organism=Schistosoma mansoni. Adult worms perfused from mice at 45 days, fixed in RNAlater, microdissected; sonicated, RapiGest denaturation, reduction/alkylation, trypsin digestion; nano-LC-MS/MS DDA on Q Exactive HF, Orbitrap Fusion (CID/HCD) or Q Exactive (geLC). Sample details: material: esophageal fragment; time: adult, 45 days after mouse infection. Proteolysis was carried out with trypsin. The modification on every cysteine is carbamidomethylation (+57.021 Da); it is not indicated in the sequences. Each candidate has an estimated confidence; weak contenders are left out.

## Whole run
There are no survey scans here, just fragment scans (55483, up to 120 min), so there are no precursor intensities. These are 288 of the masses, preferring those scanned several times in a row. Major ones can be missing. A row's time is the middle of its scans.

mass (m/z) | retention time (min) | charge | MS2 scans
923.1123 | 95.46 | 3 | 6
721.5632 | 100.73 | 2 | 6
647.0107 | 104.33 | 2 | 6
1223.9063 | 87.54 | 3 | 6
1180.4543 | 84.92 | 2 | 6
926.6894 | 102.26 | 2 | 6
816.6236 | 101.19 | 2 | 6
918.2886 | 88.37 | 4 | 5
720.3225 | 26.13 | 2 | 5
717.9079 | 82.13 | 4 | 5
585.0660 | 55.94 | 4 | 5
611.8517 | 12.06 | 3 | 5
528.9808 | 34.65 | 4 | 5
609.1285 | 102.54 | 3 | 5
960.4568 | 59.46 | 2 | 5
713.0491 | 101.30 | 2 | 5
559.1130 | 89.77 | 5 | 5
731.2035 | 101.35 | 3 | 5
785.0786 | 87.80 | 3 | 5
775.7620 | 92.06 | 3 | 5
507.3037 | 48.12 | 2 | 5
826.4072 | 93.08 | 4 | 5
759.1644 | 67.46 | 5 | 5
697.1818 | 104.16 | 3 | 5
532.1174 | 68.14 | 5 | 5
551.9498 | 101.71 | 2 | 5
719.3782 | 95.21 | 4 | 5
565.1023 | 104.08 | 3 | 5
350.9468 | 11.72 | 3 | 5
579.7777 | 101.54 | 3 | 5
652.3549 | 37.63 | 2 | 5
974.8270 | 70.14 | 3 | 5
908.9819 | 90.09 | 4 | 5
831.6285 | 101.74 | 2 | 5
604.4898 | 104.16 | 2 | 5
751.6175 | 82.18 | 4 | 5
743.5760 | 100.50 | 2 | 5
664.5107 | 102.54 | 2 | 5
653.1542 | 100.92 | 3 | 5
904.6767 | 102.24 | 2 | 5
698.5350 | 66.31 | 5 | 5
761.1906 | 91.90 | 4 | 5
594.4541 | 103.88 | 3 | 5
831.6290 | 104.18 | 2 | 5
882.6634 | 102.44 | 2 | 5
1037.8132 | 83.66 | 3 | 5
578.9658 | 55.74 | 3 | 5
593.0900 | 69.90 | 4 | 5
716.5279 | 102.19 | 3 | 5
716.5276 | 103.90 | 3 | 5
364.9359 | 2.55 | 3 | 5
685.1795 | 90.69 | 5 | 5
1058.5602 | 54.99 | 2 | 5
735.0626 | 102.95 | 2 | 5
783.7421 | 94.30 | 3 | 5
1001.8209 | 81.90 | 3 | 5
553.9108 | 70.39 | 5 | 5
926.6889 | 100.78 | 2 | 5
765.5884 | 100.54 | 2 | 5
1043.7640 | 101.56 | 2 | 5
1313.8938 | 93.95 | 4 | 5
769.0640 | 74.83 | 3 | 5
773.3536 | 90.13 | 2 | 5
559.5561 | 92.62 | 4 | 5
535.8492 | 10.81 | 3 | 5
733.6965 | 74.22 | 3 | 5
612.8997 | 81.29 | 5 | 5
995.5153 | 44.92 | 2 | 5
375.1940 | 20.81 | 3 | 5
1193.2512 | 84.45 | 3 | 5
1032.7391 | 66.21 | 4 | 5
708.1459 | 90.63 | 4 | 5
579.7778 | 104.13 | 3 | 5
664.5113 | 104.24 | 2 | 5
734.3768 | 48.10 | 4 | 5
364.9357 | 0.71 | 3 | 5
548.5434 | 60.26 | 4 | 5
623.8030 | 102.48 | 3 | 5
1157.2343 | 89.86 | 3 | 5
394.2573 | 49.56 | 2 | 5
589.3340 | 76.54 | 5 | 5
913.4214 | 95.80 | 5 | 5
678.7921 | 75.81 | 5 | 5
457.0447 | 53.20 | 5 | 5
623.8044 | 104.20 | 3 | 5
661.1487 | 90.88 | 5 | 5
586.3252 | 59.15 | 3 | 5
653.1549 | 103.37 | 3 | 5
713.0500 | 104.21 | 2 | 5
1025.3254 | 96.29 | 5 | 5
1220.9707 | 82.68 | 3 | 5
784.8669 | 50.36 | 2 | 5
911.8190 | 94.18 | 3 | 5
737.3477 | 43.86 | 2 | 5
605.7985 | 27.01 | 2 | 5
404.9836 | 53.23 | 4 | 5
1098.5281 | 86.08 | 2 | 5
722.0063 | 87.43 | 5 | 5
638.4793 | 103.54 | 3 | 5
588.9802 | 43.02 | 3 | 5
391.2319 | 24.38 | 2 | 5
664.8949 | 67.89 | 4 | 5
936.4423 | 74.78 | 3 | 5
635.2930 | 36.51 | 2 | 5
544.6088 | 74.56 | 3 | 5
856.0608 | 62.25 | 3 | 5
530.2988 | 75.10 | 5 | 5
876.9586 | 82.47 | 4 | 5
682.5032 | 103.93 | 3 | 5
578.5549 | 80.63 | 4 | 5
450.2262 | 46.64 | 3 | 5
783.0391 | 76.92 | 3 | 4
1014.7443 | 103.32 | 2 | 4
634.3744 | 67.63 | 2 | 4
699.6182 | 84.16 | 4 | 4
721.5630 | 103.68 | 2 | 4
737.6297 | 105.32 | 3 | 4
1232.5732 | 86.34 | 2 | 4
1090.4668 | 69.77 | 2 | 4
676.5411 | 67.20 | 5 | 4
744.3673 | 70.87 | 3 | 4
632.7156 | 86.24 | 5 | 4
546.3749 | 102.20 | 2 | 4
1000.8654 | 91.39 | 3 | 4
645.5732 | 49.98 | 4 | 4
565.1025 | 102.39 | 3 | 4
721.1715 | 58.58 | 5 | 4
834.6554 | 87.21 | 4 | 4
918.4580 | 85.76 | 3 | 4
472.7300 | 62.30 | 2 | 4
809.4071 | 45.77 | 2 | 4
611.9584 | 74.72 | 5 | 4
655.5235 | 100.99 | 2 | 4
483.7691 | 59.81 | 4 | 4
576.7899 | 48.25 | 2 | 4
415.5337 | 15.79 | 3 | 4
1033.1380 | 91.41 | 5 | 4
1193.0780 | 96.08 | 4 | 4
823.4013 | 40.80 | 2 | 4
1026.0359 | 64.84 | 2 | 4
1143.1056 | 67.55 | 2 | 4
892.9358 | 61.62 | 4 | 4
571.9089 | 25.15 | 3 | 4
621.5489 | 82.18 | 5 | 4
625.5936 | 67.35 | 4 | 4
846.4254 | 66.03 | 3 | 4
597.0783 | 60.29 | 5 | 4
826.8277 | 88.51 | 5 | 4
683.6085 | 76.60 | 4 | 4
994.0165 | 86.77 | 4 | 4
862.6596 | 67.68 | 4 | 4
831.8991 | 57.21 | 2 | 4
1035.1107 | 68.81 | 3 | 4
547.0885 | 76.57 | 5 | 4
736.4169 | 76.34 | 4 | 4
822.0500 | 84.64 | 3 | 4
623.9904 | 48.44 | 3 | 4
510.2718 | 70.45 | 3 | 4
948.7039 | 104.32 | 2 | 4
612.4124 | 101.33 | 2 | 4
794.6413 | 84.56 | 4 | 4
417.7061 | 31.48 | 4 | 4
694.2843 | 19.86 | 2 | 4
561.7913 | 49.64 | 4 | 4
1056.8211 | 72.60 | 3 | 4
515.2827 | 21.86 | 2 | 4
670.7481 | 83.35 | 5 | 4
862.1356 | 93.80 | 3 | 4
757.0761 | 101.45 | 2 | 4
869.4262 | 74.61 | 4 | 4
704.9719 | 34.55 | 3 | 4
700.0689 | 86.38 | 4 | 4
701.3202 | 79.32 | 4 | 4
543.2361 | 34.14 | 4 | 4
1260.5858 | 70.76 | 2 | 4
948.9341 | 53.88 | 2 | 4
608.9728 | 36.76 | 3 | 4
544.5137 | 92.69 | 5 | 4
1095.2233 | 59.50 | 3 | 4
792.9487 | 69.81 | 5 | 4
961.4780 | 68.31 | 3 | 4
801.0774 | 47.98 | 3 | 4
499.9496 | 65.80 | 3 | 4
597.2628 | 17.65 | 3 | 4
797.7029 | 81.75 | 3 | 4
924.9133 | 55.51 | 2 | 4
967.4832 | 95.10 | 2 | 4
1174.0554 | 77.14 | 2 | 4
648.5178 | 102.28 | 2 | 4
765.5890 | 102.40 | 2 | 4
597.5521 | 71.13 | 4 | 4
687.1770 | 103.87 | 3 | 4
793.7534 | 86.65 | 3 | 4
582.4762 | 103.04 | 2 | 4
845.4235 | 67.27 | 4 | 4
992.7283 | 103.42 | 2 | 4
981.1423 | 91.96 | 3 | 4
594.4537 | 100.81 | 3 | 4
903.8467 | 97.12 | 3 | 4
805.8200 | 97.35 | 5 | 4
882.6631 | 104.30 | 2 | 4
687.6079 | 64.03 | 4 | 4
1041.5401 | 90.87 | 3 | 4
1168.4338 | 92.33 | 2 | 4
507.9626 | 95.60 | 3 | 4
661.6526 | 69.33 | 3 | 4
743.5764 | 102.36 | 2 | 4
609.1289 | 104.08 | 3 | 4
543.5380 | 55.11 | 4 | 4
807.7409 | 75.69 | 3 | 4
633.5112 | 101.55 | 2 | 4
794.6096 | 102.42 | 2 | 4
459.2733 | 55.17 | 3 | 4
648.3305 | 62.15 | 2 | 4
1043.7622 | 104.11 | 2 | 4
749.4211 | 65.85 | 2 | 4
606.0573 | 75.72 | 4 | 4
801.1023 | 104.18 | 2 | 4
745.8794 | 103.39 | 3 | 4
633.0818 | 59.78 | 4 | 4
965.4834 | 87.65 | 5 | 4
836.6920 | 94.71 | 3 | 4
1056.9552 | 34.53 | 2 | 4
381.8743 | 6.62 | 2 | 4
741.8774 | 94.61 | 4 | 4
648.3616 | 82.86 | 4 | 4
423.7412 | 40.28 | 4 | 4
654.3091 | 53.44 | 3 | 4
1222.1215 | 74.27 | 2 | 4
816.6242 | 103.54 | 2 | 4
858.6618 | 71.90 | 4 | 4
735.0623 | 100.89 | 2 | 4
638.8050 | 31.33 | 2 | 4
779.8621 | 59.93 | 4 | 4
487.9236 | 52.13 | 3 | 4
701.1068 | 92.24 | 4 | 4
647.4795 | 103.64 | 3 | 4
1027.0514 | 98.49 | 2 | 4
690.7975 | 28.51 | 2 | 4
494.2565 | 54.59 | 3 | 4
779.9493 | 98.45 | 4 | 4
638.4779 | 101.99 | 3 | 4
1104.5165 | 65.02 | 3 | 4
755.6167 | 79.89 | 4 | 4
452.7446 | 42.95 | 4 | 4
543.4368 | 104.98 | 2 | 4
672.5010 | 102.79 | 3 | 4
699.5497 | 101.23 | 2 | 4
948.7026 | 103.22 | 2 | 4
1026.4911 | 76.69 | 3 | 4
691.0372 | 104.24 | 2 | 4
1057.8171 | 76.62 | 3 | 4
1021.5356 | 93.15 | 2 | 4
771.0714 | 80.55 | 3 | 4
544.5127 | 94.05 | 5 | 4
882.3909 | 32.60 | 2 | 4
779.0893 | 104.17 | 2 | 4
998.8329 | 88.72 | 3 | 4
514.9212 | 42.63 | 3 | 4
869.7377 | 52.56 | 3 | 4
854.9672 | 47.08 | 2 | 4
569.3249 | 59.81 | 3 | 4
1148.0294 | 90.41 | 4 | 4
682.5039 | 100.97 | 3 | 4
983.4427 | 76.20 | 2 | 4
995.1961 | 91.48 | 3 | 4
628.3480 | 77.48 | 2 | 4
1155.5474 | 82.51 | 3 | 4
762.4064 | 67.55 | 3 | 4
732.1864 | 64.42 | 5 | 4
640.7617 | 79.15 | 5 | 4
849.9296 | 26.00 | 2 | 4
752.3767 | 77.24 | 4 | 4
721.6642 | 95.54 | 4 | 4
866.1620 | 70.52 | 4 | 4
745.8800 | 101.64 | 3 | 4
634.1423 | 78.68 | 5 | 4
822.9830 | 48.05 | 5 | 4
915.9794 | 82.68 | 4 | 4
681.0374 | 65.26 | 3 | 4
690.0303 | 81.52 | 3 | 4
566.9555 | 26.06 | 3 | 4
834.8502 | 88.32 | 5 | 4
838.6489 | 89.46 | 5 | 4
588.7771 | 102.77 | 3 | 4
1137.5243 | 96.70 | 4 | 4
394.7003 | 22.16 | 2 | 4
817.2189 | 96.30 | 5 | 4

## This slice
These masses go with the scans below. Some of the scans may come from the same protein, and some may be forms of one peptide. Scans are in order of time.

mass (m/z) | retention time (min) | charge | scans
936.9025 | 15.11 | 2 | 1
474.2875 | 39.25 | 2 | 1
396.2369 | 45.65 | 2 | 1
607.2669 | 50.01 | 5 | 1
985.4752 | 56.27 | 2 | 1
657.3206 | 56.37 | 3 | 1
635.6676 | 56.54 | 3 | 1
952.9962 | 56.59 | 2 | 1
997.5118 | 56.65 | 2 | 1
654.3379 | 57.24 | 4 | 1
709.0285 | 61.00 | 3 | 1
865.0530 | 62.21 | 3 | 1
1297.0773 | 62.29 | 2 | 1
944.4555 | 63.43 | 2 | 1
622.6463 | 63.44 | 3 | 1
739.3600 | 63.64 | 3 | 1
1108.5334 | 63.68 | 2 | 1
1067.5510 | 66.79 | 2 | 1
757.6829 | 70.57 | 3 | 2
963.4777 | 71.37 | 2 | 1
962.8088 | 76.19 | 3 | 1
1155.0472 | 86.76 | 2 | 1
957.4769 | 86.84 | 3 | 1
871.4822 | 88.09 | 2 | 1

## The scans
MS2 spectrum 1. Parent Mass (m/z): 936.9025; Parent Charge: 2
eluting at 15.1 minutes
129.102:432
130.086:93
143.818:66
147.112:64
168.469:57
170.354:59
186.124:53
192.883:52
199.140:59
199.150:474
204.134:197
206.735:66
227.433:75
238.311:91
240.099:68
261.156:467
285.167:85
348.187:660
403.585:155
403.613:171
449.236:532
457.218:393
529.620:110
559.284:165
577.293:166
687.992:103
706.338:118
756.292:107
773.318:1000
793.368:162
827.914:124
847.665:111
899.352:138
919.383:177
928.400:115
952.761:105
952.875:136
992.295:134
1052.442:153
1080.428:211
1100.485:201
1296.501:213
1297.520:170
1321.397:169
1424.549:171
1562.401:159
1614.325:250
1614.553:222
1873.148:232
Top candidate: QRGDNSDGSYSEQTSGGK (confidence 99%)
From: Uncharacterized protein (A0A5K4EXR0)
Matched peaks:
147.11 y1
204.13 y2
261.16 y3
348.19 y4
449.24 y5
577.29 y6
706.34 y7
793.37 y8
1100.49 y11
285.17 b2
457.22 b4
773.32 b7
1080.43 b10
1296.50 b12
129.10 y1-H2O
130.09 y1-NH3
186.12 y2-H2O
559.28 y6-H2O
756.29 b7-NH3
899.35 b9-H2O
1052.44 a10

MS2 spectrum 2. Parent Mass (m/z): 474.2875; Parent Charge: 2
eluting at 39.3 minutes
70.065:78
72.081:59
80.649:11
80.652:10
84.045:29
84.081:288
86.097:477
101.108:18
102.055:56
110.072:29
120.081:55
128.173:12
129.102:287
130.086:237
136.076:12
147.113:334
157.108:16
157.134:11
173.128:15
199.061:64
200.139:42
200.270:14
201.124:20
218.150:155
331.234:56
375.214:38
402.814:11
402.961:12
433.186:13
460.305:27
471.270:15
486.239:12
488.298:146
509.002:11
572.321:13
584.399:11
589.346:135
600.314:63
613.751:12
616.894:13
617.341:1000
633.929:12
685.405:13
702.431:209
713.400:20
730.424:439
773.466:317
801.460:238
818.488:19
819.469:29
Top candidate: RFALELAK (confidence 99%)
From: Glutamate dehydrogenase (G4LYZ1)
Matched peaks:
147.11 y1
218.15 y2
331.23 y3
375.21 b3
488.30 b4
617.34 b5
730.42 b6
801.46 b7
129.10 y1-H2O
130.09 y1-NH3
200.14 y2-H2O
201.12 y2-NH3
471.27 b4-NH3
600.31 b5-NH3
713.40 b6-NH3
460.31 a4
589.35 a5
702.43 a6
773.47 a7
84.05 imm E-H2O
84.08 imm K-NH3
86.10 imm L/I
101.11 imm K
102.06 imm E
120.08 imm F

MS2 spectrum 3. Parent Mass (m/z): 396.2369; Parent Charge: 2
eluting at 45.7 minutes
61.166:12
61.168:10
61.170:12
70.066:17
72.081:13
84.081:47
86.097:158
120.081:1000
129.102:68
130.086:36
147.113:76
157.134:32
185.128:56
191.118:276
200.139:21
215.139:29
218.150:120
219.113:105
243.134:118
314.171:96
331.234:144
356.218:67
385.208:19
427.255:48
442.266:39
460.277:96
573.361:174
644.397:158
Compared with scan 2, the neutral mass is about 156.10 Da lighter. The peaks in common include scan 2's y1, y2 and y3. Moved by the same mass: that scan's b3 to 219.11 (b2 here).
Top candidate: FALELAK (confidence 99%)
From: Glutamate dehydrogenase (G4LYZ1)
Matched peaks:
147.11 y1
218.15 y2
331.23 y3
460.28 y4
573.36 y5
644.40 y6
219.11 b2
129.10 y1-H2O
130.09 y1-NH3
200.14 y2-H2O
442.27 y4-H2O
191.12 a2
157.13 internal AL-CO
185.13 internal AL
215.14 internal LE-CO
243.13 internal LE
314.17 internal ALE
356.22 internal LEL
427.26 internal ALEL
84.08 imm K-NH3
86.10 imm L/I
120.08 imm F

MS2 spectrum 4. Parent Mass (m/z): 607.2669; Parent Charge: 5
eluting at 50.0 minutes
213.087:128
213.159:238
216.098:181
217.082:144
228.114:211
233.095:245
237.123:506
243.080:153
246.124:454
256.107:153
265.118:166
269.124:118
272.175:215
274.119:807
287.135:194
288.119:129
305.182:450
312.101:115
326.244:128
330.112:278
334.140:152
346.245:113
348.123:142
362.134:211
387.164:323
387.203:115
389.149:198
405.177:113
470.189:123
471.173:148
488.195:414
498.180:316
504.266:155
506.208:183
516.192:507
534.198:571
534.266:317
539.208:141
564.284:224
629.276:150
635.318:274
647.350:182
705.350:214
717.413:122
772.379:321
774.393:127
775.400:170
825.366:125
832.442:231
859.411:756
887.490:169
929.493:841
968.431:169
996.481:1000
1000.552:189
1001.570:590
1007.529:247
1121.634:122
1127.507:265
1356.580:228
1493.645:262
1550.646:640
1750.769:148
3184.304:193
Top candidate: EMSWIADTYANTVGHNDMHSHACVTGK (confidence 99%)
From: Glutamate dehydrogenase (G4LYZ1)
Matched peaks:
305.18 y3
564.28 y5
635.32 y6
772.38 y7
859.41 y8
996.48 y9
1127.51 y10
1356.58 y12
1493.65 y13
1550.65 y14
825.37 y15++
1750.77 y16
968.43 y18++
348.12 b3
534.20 b4
243.08 b2-H2O
330.11 b3-H2O
516.19 b4-H2O
629.28 b5-H2O
233.10 a2
506.21 a4
216.10 internal NT
217.08 internal DT
237.12 internal TY-CO
246.12 internal SW-CO
256.11 internal SW-H2O
265.12 internal TY
269.12 internal ANT-H2O
274.12 internal SW
287.14 internal ANT
288.12 internal ADT
387.20 internal SWI
498.18 internal HNDM

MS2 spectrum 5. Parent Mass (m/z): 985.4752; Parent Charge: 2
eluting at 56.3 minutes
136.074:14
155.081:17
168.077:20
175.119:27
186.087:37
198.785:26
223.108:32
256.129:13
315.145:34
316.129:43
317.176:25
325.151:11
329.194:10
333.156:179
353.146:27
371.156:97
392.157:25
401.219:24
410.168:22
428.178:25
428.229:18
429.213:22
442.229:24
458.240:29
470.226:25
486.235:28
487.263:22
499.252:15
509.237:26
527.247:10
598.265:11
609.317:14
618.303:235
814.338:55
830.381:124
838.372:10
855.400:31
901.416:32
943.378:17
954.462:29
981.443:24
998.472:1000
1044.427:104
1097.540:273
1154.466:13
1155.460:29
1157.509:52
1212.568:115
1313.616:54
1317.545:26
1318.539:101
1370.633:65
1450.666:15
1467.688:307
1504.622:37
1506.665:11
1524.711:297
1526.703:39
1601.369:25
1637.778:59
Top candidate: QGFLGPGTDVPAPDMGTGPR (confidence 99%)
From: Glutamate dehydrogenase (G4LYZ1)
Matched peaks:
175.12 y1
329.19 y3
487.26 y5
618.30 y6
830.38 y8
901.42 y9
998.47 y10
1097.54 y11
1212.57 y12
1313.62 y13
1370.63 y14
1467.69 y15
1524.71 y16
186.09 b2
333.16 b3
981.44 y10-NH3
1450.67 y15-NH3
168.08 b2-H2O
315.15 b3-H2O
316.13 b3-NH3
428.23 b4-H2O
429.21 b4-NH3
486.24 b5-NH3
855.40 b9-H2O
954.46 b10-H2O
155.08 internal GP
256.13 internal PGT
371.16 internal PGTD
470.23 internal PGTDV

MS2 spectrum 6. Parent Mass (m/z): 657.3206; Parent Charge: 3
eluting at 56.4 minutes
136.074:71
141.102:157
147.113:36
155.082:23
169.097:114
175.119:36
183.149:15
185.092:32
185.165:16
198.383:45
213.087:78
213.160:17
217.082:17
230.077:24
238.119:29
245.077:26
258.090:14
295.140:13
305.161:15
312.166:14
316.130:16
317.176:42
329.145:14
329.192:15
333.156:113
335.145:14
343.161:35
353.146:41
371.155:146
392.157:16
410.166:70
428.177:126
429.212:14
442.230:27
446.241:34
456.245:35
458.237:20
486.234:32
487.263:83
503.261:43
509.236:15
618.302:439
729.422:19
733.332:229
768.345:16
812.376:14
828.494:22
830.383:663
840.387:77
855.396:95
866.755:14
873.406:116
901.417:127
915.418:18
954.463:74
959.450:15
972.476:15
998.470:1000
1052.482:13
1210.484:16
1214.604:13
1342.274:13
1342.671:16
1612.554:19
Same neutral mass as scan 5, in a different charge state and at about the same time. Recurring here: scan 5's b3, y1, y3, y5, y6, y8, y9 and y10.
Top candidate: QGFLGPGTDVPAPDMGTGPR (confidence 99%)
From: Glutamate dehydrogenase (G4LYZ1)
Matched peaks:
175.12 y1
329.19 y3
487.26 y5
618.30 y6
733.33 y7
830.38 y8
901.42 y9
998.47 y10
333.16 b3
446.24 b4
503.26 b5
873.41 b9
972.48 b10
312.17 y3-NH3
812.38 y8-H2O
316.13 b3-NH3
429.21 b4-NH3
486.23 b5-NH3
855.40 b9-H2O
954.46 b10-H2O
305.16 a3
141.10 internal PA-CO
155.08 internal GP
169.10 internal PA
185.09 internal PD-CO
213.09 internal PD
217.08 internal TD
371.16 internal PGTD

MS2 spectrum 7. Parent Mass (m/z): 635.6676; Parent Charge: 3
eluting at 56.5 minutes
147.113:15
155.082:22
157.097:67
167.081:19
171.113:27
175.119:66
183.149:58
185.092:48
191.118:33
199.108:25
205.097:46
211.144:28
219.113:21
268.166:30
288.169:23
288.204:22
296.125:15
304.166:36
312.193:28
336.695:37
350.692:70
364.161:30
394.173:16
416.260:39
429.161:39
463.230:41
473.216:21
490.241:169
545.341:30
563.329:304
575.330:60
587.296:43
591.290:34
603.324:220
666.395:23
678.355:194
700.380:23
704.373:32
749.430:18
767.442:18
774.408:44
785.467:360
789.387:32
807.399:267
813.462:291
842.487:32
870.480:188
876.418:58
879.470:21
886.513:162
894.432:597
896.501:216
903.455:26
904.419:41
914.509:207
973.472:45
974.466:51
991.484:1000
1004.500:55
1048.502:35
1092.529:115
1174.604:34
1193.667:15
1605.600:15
Top candidate: FADRIPITPSEDFQLR (confidence 99%)
From: Glutamate dehydrogenase (G4LYZ1)
Matched peaks:
175.12 y1
288.20 y2
416.26 y3
563.33 y4
678.36 y5
807.40 y6
894.43 y7
991.48 y8
1092.53 y9
879.47 y15++
219.11 b2
490.24 b4
603.32 b5
700.38 b6
350.69 b6++
813.46 b7
914.51 b8
789.39 y6-H2O
876.42 y7-H2O
973.47 y8-H2O
974.47 y8-NH3
473.22 b4-NH3
896.50 b8-H2O
191.12 a2
575.33 a5
785.47 a7
886.51 a8
157.10 internal PS-CO
167.08 internal PS-H2O
171.11 internal TP-CO
183.15 internal IP-CO
185.09 internal PS
199.11 internal TP
211.14 internal IP
312.19 internal PIT
429.16 internal PSED
Further peaks fit a co-eluting peptide: FGVLPEHVPTVGCLKPGIVAVTENDGNVKK (5+, m/z 635.75): y1 147.11, b2 205.10, b3 304.17, y5 545.34, y7 774.41, y8 903.46, y9 1004.50, y11 1174.60

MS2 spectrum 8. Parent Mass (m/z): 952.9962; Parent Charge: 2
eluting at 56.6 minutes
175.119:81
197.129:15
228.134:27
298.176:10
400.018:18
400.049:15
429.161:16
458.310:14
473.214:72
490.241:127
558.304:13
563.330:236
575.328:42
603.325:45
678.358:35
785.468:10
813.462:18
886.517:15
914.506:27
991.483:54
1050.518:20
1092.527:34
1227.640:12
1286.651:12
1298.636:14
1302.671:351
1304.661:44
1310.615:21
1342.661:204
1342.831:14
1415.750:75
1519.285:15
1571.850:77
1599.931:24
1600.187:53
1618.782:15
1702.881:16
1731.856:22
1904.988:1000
The same neutral mass as scan 7, at another charge and at about the same time. Recurring here: scan 7's b5, b7, b8, y1, y4, y5, y8 and y9.
Top candidate: FADRIPITPSEDFQLR (confidence 99%)
From: Glutamate dehydrogenase (G4LYZ1)
Matched peaks:
175.12 y1
563.33 y4
678.36 y5
991.48 y8
1092.53 y9
1302.67 y11
1415.75 y12
1571.85 y13
490.24 b4
603.33 b5
813.46 b7
914.51 b8
1227.64 b11
1342.66 b12
473.21 b4-NH3
575.33 a5
785.47 a7
886.52 a8
1904.99 p
429.16 internal PSED

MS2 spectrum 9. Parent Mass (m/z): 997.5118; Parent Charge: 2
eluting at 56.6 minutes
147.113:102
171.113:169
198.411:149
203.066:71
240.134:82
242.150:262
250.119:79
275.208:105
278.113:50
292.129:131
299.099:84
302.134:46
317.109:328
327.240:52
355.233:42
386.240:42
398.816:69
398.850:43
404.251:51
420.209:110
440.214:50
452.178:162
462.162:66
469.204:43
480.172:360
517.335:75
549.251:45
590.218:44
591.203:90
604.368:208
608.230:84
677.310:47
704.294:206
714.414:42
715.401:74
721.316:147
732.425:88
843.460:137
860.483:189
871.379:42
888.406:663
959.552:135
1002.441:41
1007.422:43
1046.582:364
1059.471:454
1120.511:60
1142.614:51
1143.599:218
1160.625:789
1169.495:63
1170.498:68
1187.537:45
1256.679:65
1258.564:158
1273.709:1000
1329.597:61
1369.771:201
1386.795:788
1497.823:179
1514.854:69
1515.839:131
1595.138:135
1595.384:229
Top candidate: DSNYQLLNSVQQSLEKK (confidence 99%)
From: Glutamate dehydrogenase (G4LYZ1)
Matched peaks:
147.11 y1
275.21 y2
404.25 y3
517.34 y4
604.37 y5
732.43 y6
860.48 y7
959.55 y8
1046.58 y9
1160.63 y10
1273.71 y11
1386.80 y12
1514.85 y13
203.07 b2
317.11 b3
480.17 b4
608.23 b5
721.32 b6
386.24 y3-H2O
714.41 y6-H2O
715.40 y6-NH3
843.46 y7-NH3
1142.61 y10-H2O
1143.60 y10-NH3
1256.68 y11-NH3
1369.77 y12-NH3
1497.82 y13-NH3
299.10 b3-H2O
462.16 b4-H2O
590.22 b5-H2O
591.20 b5-NH3
704.29 b6-NH3
452.18 a4
250.12 internal NY-CO
278.11 internal NY
292.13 internal YQ
Further peaks fit a co-eluting peptide: VAAISETEDGFESVDLAAQGNPNQEGTDK (3+, m/z 998.13): b2 171.11, b3 242.15, b4 355.23, y4 420.21, y5 549.25, y6 677.31, y8 888.41, y10 1059.47, b11 1120.51, y12 1258.56, y13 1329.60

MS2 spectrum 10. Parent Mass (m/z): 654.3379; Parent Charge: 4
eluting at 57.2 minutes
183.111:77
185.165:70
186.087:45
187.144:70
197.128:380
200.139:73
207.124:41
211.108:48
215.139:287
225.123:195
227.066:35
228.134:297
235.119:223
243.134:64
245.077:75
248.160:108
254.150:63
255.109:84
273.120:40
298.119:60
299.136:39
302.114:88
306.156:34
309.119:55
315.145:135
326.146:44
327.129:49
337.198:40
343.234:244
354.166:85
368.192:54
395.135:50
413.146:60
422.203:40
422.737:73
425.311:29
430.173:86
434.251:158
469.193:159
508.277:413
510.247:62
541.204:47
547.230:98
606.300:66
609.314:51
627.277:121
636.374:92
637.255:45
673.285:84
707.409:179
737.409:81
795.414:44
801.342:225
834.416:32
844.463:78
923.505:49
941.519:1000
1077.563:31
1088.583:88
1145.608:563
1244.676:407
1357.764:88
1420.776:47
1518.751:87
Top candidate: ELEDWQIANGTIVGFPHAKPYTK (confidence 99%)
From: Glutamate dehydrogenase (G4LYZ1)
Matched peaks:
248.16 y2
508.28 y4
636.37 y5
707.41 y6
844.46 y7
422.74 y7++
941.52 y8
1088.58 y9
1145.61 y10
1244.68 y11
1357.76 y12
243.13 b2
673.29 b5
801.34 b6
923.51 y8-H2O
225.12 b2-H2O
354.17 b3-H2O
469.19 b4-H2O
215.14 a2
186.09 internal AN
200.14 internal AK
207.12 internal PH-CO
227.07 internal ED-H2O
235.12 internal PH
245.08 internal ED
255.11 internal NGT-H2O
273.12 internal NGT
302.11 internal DW
306.16 internal PHA
315.15 internal WQ
337.20 internal HAK
430.17 internal DWQ
434.25 internal PHAK

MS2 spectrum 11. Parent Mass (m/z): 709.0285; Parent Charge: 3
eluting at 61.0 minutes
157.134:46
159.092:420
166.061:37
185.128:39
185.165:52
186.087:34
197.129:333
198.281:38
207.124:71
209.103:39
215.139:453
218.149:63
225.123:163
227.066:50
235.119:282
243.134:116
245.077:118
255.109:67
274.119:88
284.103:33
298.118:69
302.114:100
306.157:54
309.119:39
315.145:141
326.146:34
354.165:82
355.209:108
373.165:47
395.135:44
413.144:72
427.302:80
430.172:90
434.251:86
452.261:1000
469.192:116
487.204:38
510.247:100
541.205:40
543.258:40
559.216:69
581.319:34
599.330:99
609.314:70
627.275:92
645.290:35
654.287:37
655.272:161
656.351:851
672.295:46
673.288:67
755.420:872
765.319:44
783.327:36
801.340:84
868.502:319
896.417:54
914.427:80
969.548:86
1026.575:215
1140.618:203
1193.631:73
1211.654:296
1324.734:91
Relative to scan 10, this peptide measures about 489.26 Da lighter. The peaks in common include scan 10's b2, b5 and b6. Moved by the same mass: that scan's y6 to 218.15 (y2 here), y7 to 355.21 (y3 here), y8 to 452.26 (y4 here), y9 to 599.33 (y5 here), y10 to 656.35 (y6 here).
Top candidate: ELEDWQIANGTIVGFPHAK (confidence 99%)
From: Glutamate dehydrogenase (G4LYZ1)
Matched peaks:
218.15 y2
355.21 y3
452.26 y4
599.33 y5
656.35 y6
755.42 y7
868.50 y8
969.55 y9
1026.58 y10
1140.62 y11
1211.65 y12
1324.73 y13
243.13 b2
487.20 b4
673.29 b5
801.34 b6
914.43 b7
434.25 y4-H2O
1193.63 y12-H2O
225.12 b2-H2O
354.17 b3-H2O
469.19 b4-H2O
655.27 b5-H2O
783.33 b6-H2O
896.42 b7-H2O
215.14 a2
645.29 a5
157.13 internal IA-CO
185.13 internal IA
186.09 internal AN
207.12 internal PH-CO
209.10 internal HA
227.07 internal ED-H2O
235.12 internal PH
245.08 internal ED
274.12 internal DW-CO
302.11 internal DW
306.16 internal PHA
315.15 internal WQ
430.17 internal DWQ
543.26 internal DWQI
559.22 internal EDWQ
159.09 imm W

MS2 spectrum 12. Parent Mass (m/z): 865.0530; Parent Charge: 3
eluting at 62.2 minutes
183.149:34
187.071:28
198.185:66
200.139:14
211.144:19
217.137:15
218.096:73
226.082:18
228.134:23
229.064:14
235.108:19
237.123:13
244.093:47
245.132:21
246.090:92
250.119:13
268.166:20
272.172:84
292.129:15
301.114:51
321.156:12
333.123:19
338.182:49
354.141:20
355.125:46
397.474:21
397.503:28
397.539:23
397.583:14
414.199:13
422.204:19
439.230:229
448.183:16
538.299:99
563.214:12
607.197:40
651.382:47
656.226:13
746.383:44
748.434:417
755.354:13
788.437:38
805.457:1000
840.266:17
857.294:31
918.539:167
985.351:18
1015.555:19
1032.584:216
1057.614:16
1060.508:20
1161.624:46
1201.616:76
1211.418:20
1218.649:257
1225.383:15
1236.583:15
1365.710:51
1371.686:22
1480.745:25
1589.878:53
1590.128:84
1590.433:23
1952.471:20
Top candidate: NMSNCSYQQDFGENLGPLVTYR (confidence 99%)
From: Uncharacterized protein (A0A5K4EXR0)
Matched peaks:
338.18 y2
439.23 y3
538.30 y4
651.38 y5
748.43 y6
805.46 y7
918.54 y8
1032.58 y9
1161.62 y10
1218.65 y11
1365.71 y12
1480.75 y13
246.09 b2
333.12 b3
607.20 b5
857.29 b7
985.35 b8
321.16 y2-NH3
422.20 y3-NH3
788.44 y7-NH3
1015.56 y9-NH3
1201.62 y11-NH3
229.06 b2-NH3
840.27 b7-NH3
1211.42 b10-NH3
218.10 a2
183.15 internal PL-CO
187.07 internal GE
200.14 internal NL-CO
211.14 internal PL
228.13 internal NL
244.09 internal QD
268.17 internal LGP
292.13 internal YQ
301.11 internal GEN
414.20 internal GENL
448.18 internal QDFG

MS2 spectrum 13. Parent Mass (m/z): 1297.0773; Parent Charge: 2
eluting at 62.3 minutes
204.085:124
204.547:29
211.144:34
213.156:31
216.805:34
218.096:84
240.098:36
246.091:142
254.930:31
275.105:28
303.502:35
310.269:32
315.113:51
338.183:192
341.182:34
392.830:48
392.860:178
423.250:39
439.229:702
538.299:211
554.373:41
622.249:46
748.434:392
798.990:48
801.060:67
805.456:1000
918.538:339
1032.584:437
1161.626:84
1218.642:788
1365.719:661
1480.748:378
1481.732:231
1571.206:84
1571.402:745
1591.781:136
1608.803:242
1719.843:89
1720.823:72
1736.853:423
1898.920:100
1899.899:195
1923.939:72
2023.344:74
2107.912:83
Same neutral mass as scan 12, at another charge and at about the same time. The peaks in common include that scan's y6, y7, y8, y9, y10, y11, y12 and y13.
Top candidate: NMSNCSYQQDFGENLGPLVTYR (confidence 99%)
From: Uncharacterized protein (A0A5K4EXR0)
Matched peaks:
338.18 y2
439.23 y3
538.30 y4
748.43 y6
805.46 y7
918.54 y8
1032.58 y9
1161.63 y10
1218.64 y11
1365.72 y12
1480.75 y13
1608.80 y14
1736.85 y15
246.09 b2
1591.78 y14-NH3
1719.84 y15-NH3
315.11 b3-H2O
218.10 a2
211.14 internal PL

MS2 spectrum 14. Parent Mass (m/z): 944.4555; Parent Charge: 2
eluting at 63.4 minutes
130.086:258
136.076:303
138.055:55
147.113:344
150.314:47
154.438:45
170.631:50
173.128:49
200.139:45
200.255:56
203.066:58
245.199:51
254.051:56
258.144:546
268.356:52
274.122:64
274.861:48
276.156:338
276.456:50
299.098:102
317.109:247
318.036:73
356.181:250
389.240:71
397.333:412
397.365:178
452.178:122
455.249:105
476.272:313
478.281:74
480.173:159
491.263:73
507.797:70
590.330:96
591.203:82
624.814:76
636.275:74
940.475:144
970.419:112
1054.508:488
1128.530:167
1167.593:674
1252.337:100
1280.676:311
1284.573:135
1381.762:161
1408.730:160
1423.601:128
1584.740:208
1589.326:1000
Top candidate: unknown

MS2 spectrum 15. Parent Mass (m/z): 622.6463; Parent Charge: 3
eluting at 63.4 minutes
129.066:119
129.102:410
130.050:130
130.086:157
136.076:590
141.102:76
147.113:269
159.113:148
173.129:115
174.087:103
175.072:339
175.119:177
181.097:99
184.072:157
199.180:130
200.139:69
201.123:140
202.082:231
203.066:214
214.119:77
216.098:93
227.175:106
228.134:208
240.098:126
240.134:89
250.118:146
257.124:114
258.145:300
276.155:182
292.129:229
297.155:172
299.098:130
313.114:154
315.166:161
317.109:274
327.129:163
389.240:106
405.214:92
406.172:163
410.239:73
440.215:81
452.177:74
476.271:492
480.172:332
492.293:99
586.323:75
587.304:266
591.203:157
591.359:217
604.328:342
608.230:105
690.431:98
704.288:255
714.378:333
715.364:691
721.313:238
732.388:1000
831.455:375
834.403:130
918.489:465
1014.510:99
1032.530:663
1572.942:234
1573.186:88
Relative to scan 9, the neutral mass is about 128.09 Da lighter. Shared peaks include scan 9's b2, b3, b4, b5, b6 and y1. Shifted by that mass: scan 9's y3 to 276.16 (y2 here), y4 to 389.24 (y3 here), y5 to 476.27 (y4 here), y6 to 604.33 (y5 here), y7 to 732.39 (y6 here).
Top candidate: DSNYQLLNSVQQSLEK (confidence 99%)
From: Glutamate dehydrogenase (G4LYZ1)
Matched peaks:
147.11 y1
276.16 y2
389.24 y3
476.27 y4
604.33 y5
732.39 y6
831.46 y7
918.49 y8
1032.53 y9
203.07 b2
317.11 b3
480.17 b4
608.23 b5
721.31 b6
834.40 b7
129.10 y1-H2O
130.09 y1-NH3
258.15 y2-H2O
586.32 y5-H2O
587.30 y5-NH3
714.38 y6-H2O
715.36 y6-NH3
1014.51 y9-H2O
299.10 b3-H2O
591.20 b5-NH3
704.29 b6-NH3
175.07 a2
452.18 a4
173.13 internal SL-CO
174.09 internal SN-CO
184.07 internal SN-H2O
199.18 internal LL-CO
200.14 internal LN-CO
201.12 internal SL
202.08 internal SN
216.10 internal QS
227.18 internal LL
228.13 internal LN
257.12 internal QQ
292.13 internal YQ
297.16 internal LNS-H2O
315.17 internal LNS
405.21 internal YQL
406.17 internal NYQ
136.08 imm Y

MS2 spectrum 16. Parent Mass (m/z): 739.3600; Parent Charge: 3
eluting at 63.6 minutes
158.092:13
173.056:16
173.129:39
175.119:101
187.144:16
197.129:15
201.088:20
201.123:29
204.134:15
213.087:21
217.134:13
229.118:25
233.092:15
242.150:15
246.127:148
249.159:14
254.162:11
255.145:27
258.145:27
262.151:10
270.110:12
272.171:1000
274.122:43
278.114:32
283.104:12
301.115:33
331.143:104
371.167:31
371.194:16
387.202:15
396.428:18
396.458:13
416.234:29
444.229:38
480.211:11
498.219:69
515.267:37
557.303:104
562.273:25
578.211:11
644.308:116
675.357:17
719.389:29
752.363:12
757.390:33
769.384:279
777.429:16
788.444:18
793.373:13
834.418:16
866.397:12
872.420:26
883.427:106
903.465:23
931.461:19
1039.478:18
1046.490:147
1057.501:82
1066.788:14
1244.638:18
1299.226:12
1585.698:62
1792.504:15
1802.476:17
Top candidate: CIGIAEIDGQIYNPDGIDPR (confidence 99%)
From: Glutamate dehydrogenase (G4LYZ1)
Matched peaks:
175.12 y1
272.17 y2
387.20 y3
557.30 y5
769.38 y7
883.43 y8
1046.49 y9
274.12 b2
331.14 b3
444.23 b4
515.27 b5
644.31 b6
757.39 b7
872.42 b8
1057.50 b10
158.09 y1-NH3
254.16 y2-H2O
255.15 y2-NH3
752.36 y7-NH3
866.40 y8-NH3
1039.48 b10-H2O
246.13 a2
416.23 a4
173.06 internal DG
201.09 internal AE
201.12 internal ID-CO
213.09 internal PD
229.12 internal ID
242.15 internal QI
270.11 internal PDG
278.11 internal YN
301.12 internal DGQ
371.19 internal GIAE
498.22 internal PDGID

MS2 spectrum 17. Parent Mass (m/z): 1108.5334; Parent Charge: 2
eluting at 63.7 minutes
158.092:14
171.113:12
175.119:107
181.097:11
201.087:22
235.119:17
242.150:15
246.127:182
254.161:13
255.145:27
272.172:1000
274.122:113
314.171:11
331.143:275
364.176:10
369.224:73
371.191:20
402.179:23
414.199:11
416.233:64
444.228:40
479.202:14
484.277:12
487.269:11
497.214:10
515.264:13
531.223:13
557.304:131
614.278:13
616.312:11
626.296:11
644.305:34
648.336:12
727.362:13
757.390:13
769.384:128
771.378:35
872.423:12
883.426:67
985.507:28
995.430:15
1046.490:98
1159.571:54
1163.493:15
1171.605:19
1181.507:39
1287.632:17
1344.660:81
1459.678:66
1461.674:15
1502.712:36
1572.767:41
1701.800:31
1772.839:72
The same neutral mass as scan 16, at another charge and at about the same time. Shared peaks include scan 16's b7, b8, y1, y2, y5, y7, y8 and y9.
Top candidate: CIGIAEIDGQIYNPDGIDPR (confidence 99%)
From: Glutamate dehydrogenase (G4LYZ1)
Matched peaks:
175.12 y1
272.17 y2
557.30 y5
769.38 y7
883.43 y8
1046.49 y9
1159.57 y10
1287.63 y11
1344.66 y12
1459.68 y13
1572.77 y14
1701.80 y15
1772.84 y16
274.12 b2
331.14 b3
444.23 b4
515.26 b5
644.31 b6
757.39 b7
872.42 b8
158.09 y1-NH3
254.16 y2-H2O
255.15 y2-NH3
626.30 b6-H2O
246.13 a2
416.23 a4
487.27 a5
616.31 a6
171.11 internal IG
201.09 internal AE
242.15 internal QI
314.17 internal IAE
371.19 internal GIAE
414.20 internal IDGQ
Further peaks fit a co-eluting peptide: HPFDPPSGMSQPTVENVTDDSVTLSWEPPR (3+, m/z 1108.18): b2 235.12, y3 369.22, b4 497.21, y6 771.38, y8 985.51, y10 1171.61, b11 1181.51, y13 1502.71

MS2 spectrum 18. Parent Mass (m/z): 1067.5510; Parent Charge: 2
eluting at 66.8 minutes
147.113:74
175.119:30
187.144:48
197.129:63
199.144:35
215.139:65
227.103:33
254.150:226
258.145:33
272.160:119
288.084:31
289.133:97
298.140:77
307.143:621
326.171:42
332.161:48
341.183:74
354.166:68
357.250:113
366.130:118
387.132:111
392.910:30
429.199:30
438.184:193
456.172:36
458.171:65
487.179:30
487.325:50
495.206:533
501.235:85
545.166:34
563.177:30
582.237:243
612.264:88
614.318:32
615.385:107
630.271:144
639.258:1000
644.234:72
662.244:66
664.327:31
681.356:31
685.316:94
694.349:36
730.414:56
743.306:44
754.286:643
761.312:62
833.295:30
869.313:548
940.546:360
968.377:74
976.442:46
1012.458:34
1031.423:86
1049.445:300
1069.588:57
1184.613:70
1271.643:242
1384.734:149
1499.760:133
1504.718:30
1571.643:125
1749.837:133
Top candidate: ITGISYDLSDEPLDQNLLK (confidence 99%)
From: Diphosphomevalonate decarboxylase (A0A3Q0KT25)
Matched peaks:
147.11 y1
487.33 y4
615.39 y5
730.41 y6
940.55 y8
1069.59 y9
1184.61 y10
1271.64 y11
1384.73 y12
1499.76 y13
1749.84 y15
215.14 b2
272.16 b3
197.13 b2-H2O
254.15 b3-H2O
187.14 a2
258.15 internal GIS
326.17 internal PLD
366.13 internal SYD
681.36 internal PLDQNL

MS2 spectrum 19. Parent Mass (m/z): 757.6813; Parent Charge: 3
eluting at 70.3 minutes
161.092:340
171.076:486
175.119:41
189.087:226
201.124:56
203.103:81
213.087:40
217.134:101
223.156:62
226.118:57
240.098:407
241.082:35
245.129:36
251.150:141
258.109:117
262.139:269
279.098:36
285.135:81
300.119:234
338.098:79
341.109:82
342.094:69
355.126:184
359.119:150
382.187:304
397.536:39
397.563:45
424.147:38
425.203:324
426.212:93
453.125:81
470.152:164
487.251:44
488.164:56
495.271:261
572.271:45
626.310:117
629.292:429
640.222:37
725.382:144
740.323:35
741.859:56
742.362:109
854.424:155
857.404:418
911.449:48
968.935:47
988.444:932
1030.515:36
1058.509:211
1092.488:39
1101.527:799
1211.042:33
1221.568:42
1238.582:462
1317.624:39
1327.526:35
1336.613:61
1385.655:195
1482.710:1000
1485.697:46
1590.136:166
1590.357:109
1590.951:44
Top candidate: STEQDDIPFHLMVEGFYDK (confidence 99%)
From: Glutamate dehydrogenase (G4LYZ1)
Matched peaks:
262.14 y2
425.20 y3
572.27 y4
629.29 y5
857.40 y7
988.44 y8
1101.53 y9
1238.58 y10
1385.66 y11
1482.71 y12
741.86 y12++
189.09 b2
740.32 y6-H2O
1221.57 y10-NH3
968.94 y16-NH3++
171.08 b2-H2O
300.12 b3-H2O
161.09 a2
217.13 internal PF-CO
223.16 internal HL-CO
240.10 internal EQ-H2O
245.13 internal PF
251.15 internal HL
258.11 internal EQ
279.10 internal YD
285.14 internal FH
359.12 internal QDD
382.19 internal PFH
488.16 internal EQDD
495.27 internal IPFH
626.31 internal PFHLM
725.38 internal PFHLMV

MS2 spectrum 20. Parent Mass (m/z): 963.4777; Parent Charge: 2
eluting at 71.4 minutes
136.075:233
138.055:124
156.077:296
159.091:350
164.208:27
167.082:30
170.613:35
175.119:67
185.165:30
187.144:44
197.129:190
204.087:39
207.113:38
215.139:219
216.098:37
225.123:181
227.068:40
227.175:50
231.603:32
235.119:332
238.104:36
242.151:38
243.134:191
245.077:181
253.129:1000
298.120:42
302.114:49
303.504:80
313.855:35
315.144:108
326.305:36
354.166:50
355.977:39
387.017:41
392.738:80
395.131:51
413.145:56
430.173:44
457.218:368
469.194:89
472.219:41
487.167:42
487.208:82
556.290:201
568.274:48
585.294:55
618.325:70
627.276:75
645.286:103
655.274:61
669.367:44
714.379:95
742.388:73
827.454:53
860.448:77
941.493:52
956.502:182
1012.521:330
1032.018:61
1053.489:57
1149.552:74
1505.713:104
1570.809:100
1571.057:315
Against scan 11, the neutral mass is about 199.12 Da lighter. Shared peaks include scan 11's b2 and b4. Shifted by that mass: that scan's y6 to 457.22 (y4 here), y7 to 556.29 (y5 here), y8 to 669.37 (y6 here), y10 to 827.45 (y8 here), y11 to 941.49 (y9 here).
Top candidate: ELEDWQIANGTIVGFPH (confidence 99%)
From: Glutamate dehydrogenase (G4LYZ1)
Matched peaks:
156.08 y1
253.13 y2
457.22 y4
556.29 y5
669.37 y6
827.45 y8
941.49 y9
1012.52 y10
243.13 b2
487.21 b4
235.12 y2-H2O
618.33 y12-H2O++
225.12 b2-H2O
354.17 b3-H2O
469.19 b4-H2O
655.27 b5-H2O
215.14 a2
227.07 internal ED-H2O
242.15 internal QI
245.08 internal ED
302.11 internal DW
315.14 internal WQ
430.17 internal DWQ
159.09 imm W

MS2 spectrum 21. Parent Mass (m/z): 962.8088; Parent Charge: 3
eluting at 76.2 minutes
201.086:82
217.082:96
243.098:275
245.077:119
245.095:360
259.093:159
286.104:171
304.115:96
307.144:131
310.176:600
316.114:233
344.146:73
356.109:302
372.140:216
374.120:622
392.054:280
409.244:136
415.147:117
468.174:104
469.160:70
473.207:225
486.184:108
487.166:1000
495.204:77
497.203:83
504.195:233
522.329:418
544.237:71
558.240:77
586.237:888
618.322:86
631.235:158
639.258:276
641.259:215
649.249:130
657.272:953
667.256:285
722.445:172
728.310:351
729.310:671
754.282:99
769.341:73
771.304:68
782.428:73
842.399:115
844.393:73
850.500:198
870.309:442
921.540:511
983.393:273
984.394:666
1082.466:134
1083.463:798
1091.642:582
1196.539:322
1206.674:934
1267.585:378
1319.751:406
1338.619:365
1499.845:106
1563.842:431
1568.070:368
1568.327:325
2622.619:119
Top candidate: STDEAYIDLSNNPM(ox)IDGLAQTVLVYK (confidence 99%)
From: Uncharacterized protein (A0A5K4EXR0)
Matched peaks:
310.18 y2
409.24 y3
522.33 y4
722.45 y6
850.50 y7
921.54 y8
1091.64 y10
1206.67 y11
1319.75 y12
1563.84 y14
782.43 y14++
304.12 b3
504.20 b5
667.26 b6
1499.85 y14-CH4SO
286.10 b3-H2O
415.15 b4-H2O
486.18 b5-H2O
649.25 b6-H2O
639.26 a6
316.11 internal DEA
473.21 internal PM(ox)ID

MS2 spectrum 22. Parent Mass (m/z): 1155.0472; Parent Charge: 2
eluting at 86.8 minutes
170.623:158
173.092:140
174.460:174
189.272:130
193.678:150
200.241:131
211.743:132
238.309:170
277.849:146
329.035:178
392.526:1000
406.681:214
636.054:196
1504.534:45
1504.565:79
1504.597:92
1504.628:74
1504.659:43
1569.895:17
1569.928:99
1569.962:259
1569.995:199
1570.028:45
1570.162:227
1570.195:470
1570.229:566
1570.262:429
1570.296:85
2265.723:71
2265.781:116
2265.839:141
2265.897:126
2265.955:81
Top candidate: no confident match

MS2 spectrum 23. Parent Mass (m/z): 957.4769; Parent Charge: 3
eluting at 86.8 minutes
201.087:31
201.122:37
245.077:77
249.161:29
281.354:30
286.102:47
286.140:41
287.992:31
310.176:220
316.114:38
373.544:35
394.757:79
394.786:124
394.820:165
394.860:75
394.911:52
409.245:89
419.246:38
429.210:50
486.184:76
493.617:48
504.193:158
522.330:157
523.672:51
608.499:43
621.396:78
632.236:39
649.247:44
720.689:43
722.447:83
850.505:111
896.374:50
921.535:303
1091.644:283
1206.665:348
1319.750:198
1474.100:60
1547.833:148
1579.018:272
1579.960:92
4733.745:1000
Relative to scan 21, the neutral mass is about 16.00 Da lighter. Shared peaks include scan 21's y3, y4, y6, y7, y8, y10, y11 and y12. Shifted by that mass: scan 21's y14 to 1547.83.
Top candidate: STDEAYIDLSNNPMIDGLAQTVLVYK (confidence 90%)
From: Uncharacterized protein (A0A5K4EXR0)
Matched peaks:
310.18 y2
409.25 y3
522.33 y4
621.40 y5
722.45 y6
850.51 y7
921.54 y8
1091.64 y10
1206.67 y11
1319.75 y12
1547.83 y14
504.19 b5
286.10 b3-H2O
486.18 b5-H2O
649.25 b6-H2O
201.09 internal EA
201.12 internal LS
245.08 internal DE
286.14 internal IDG
316.11 internal DEA
429.21 internal LSNN

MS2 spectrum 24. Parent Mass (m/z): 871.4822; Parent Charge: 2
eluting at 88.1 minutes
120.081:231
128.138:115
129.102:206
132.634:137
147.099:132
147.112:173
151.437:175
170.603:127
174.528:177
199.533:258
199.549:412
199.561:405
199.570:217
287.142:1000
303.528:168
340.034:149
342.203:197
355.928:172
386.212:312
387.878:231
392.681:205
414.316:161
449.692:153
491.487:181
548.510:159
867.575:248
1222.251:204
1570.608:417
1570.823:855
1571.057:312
Top candidate: (ac)-MLVEVTCPVNIALLK (confidence 90%)
From: Diphosphomevalonate decarboxylase (A0A3Q0KT25)
Matched peaks:
147.11 y1
867.58 y8
287.14 b2
386.21 b3
129.10 y1-H2O
342.20 internal LVE

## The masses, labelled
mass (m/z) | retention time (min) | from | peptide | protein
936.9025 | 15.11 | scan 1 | QRGDNSDGSYSEQTSGGK | Uncharacterized protein (A0A5K4EXR0)
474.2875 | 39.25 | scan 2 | RFALELAK | Glutamate dehydrogenase (G4LYZ1)
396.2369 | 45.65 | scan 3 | FALELAK | Glutamate dehydrogenase (G4LYZ1)
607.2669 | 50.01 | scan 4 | EMSWIADTYANTVGHNDMHSHACVTGK | Glutamate dehydrogenase (G4LYZ1)
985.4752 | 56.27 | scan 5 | QGFLGPGTDVPAPDMGTGPR | Glutamate dehydrogenase (G4LYZ1)
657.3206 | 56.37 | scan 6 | QGFLGPGTDVPAPDMGTGPR | Glutamate dehydrogenase (G4LYZ1)
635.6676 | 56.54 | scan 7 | FADRIPITPSEDFQLR | Glutamate dehydrogenase (G4LYZ1)
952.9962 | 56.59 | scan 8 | FADRIPITPSEDFQLR | Glutamate dehydrogenase (G4LYZ1)
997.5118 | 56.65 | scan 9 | DSNYQLLNSVQQSLEKK | Glutamate dehydrogenase (G4LYZ1)
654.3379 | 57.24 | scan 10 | ELEDWQIANGTIVGFPHAKPYTK | Glutamate dehydrogenase (G4LYZ1)
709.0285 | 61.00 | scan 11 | ELEDWQIANGTIVGFPHAK | Glutamate dehydrogenase (G4LYZ1)
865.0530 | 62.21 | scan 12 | NMSNCSYQQDFGENLGPLVTYR | Uncharacterized protein (A0A5K4EXR0)
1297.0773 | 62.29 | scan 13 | NMSNCSYQQDFGENLGPLVTYR | Uncharacterized protein (A0A5K4EXR0)
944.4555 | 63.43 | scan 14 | unknown | -
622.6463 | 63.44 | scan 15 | DSNYQLLNSVQQSLEK | Glutamate dehydrogenase (G4LYZ1)
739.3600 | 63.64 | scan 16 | CIGIAEIDGQIYNPDGIDPR | Glutamate dehydrogenase (G4LYZ1)
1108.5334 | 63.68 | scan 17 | CIGIAEIDGQIYNPDGIDPR | Glutamate dehydrogenase (G4LYZ1)
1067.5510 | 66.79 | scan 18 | ITGISYDLSDEPLDQNLLK | Diphosphomevalonate decarboxylase (A0A3Q0KT25)
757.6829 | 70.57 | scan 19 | STEQDDIPFHLMVEGFYDK | Glutamate dehydrogenase (G4LYZ1)
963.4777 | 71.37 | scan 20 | ELEDWQIANGTIVGFPH | Glutamate dehydrogenase (G4LYZ1)
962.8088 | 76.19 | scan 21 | STDEAYIDLSNNPM(ox)IDGLAQTVLVYK | Uncharacterized protein (A0A5K4EXR0)
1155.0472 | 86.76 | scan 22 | unknown | -
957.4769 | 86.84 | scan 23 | STDEAYIDLSNNPMIDGLAQTVLVYK | Uncharacterized protein (A0A5K4EXR0)
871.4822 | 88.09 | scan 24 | (ac)-MLVEVTCPVNIALLK | Diphosphomevalonate decarboxylase (A0A3Q0KT25)

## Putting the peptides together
- Scans 1, 12, 13, 21 and 23: 3 peptides of Uncharacterized protein (A0A5K4EXR0). These scans cover residues 25-50 and 58-97 of its 110 residues.
- Scans 2, 3, 4, 5, 6, 7, 8, 9, 10, 11, 15, 16, 17, 19 and 20: 12 peptides of Glutamate dehydrogenase (G4LYZ1). These scans cover residues 33-51, 179-233, 302-344 and 437-469 of its 473 residues.
- Scans 18 and 24: 2 peptides of Diphosphomevalonate decarboxylase (A0A3Q0KT25). These scans cover residues 1-15 and 340-358 of its 386 residues.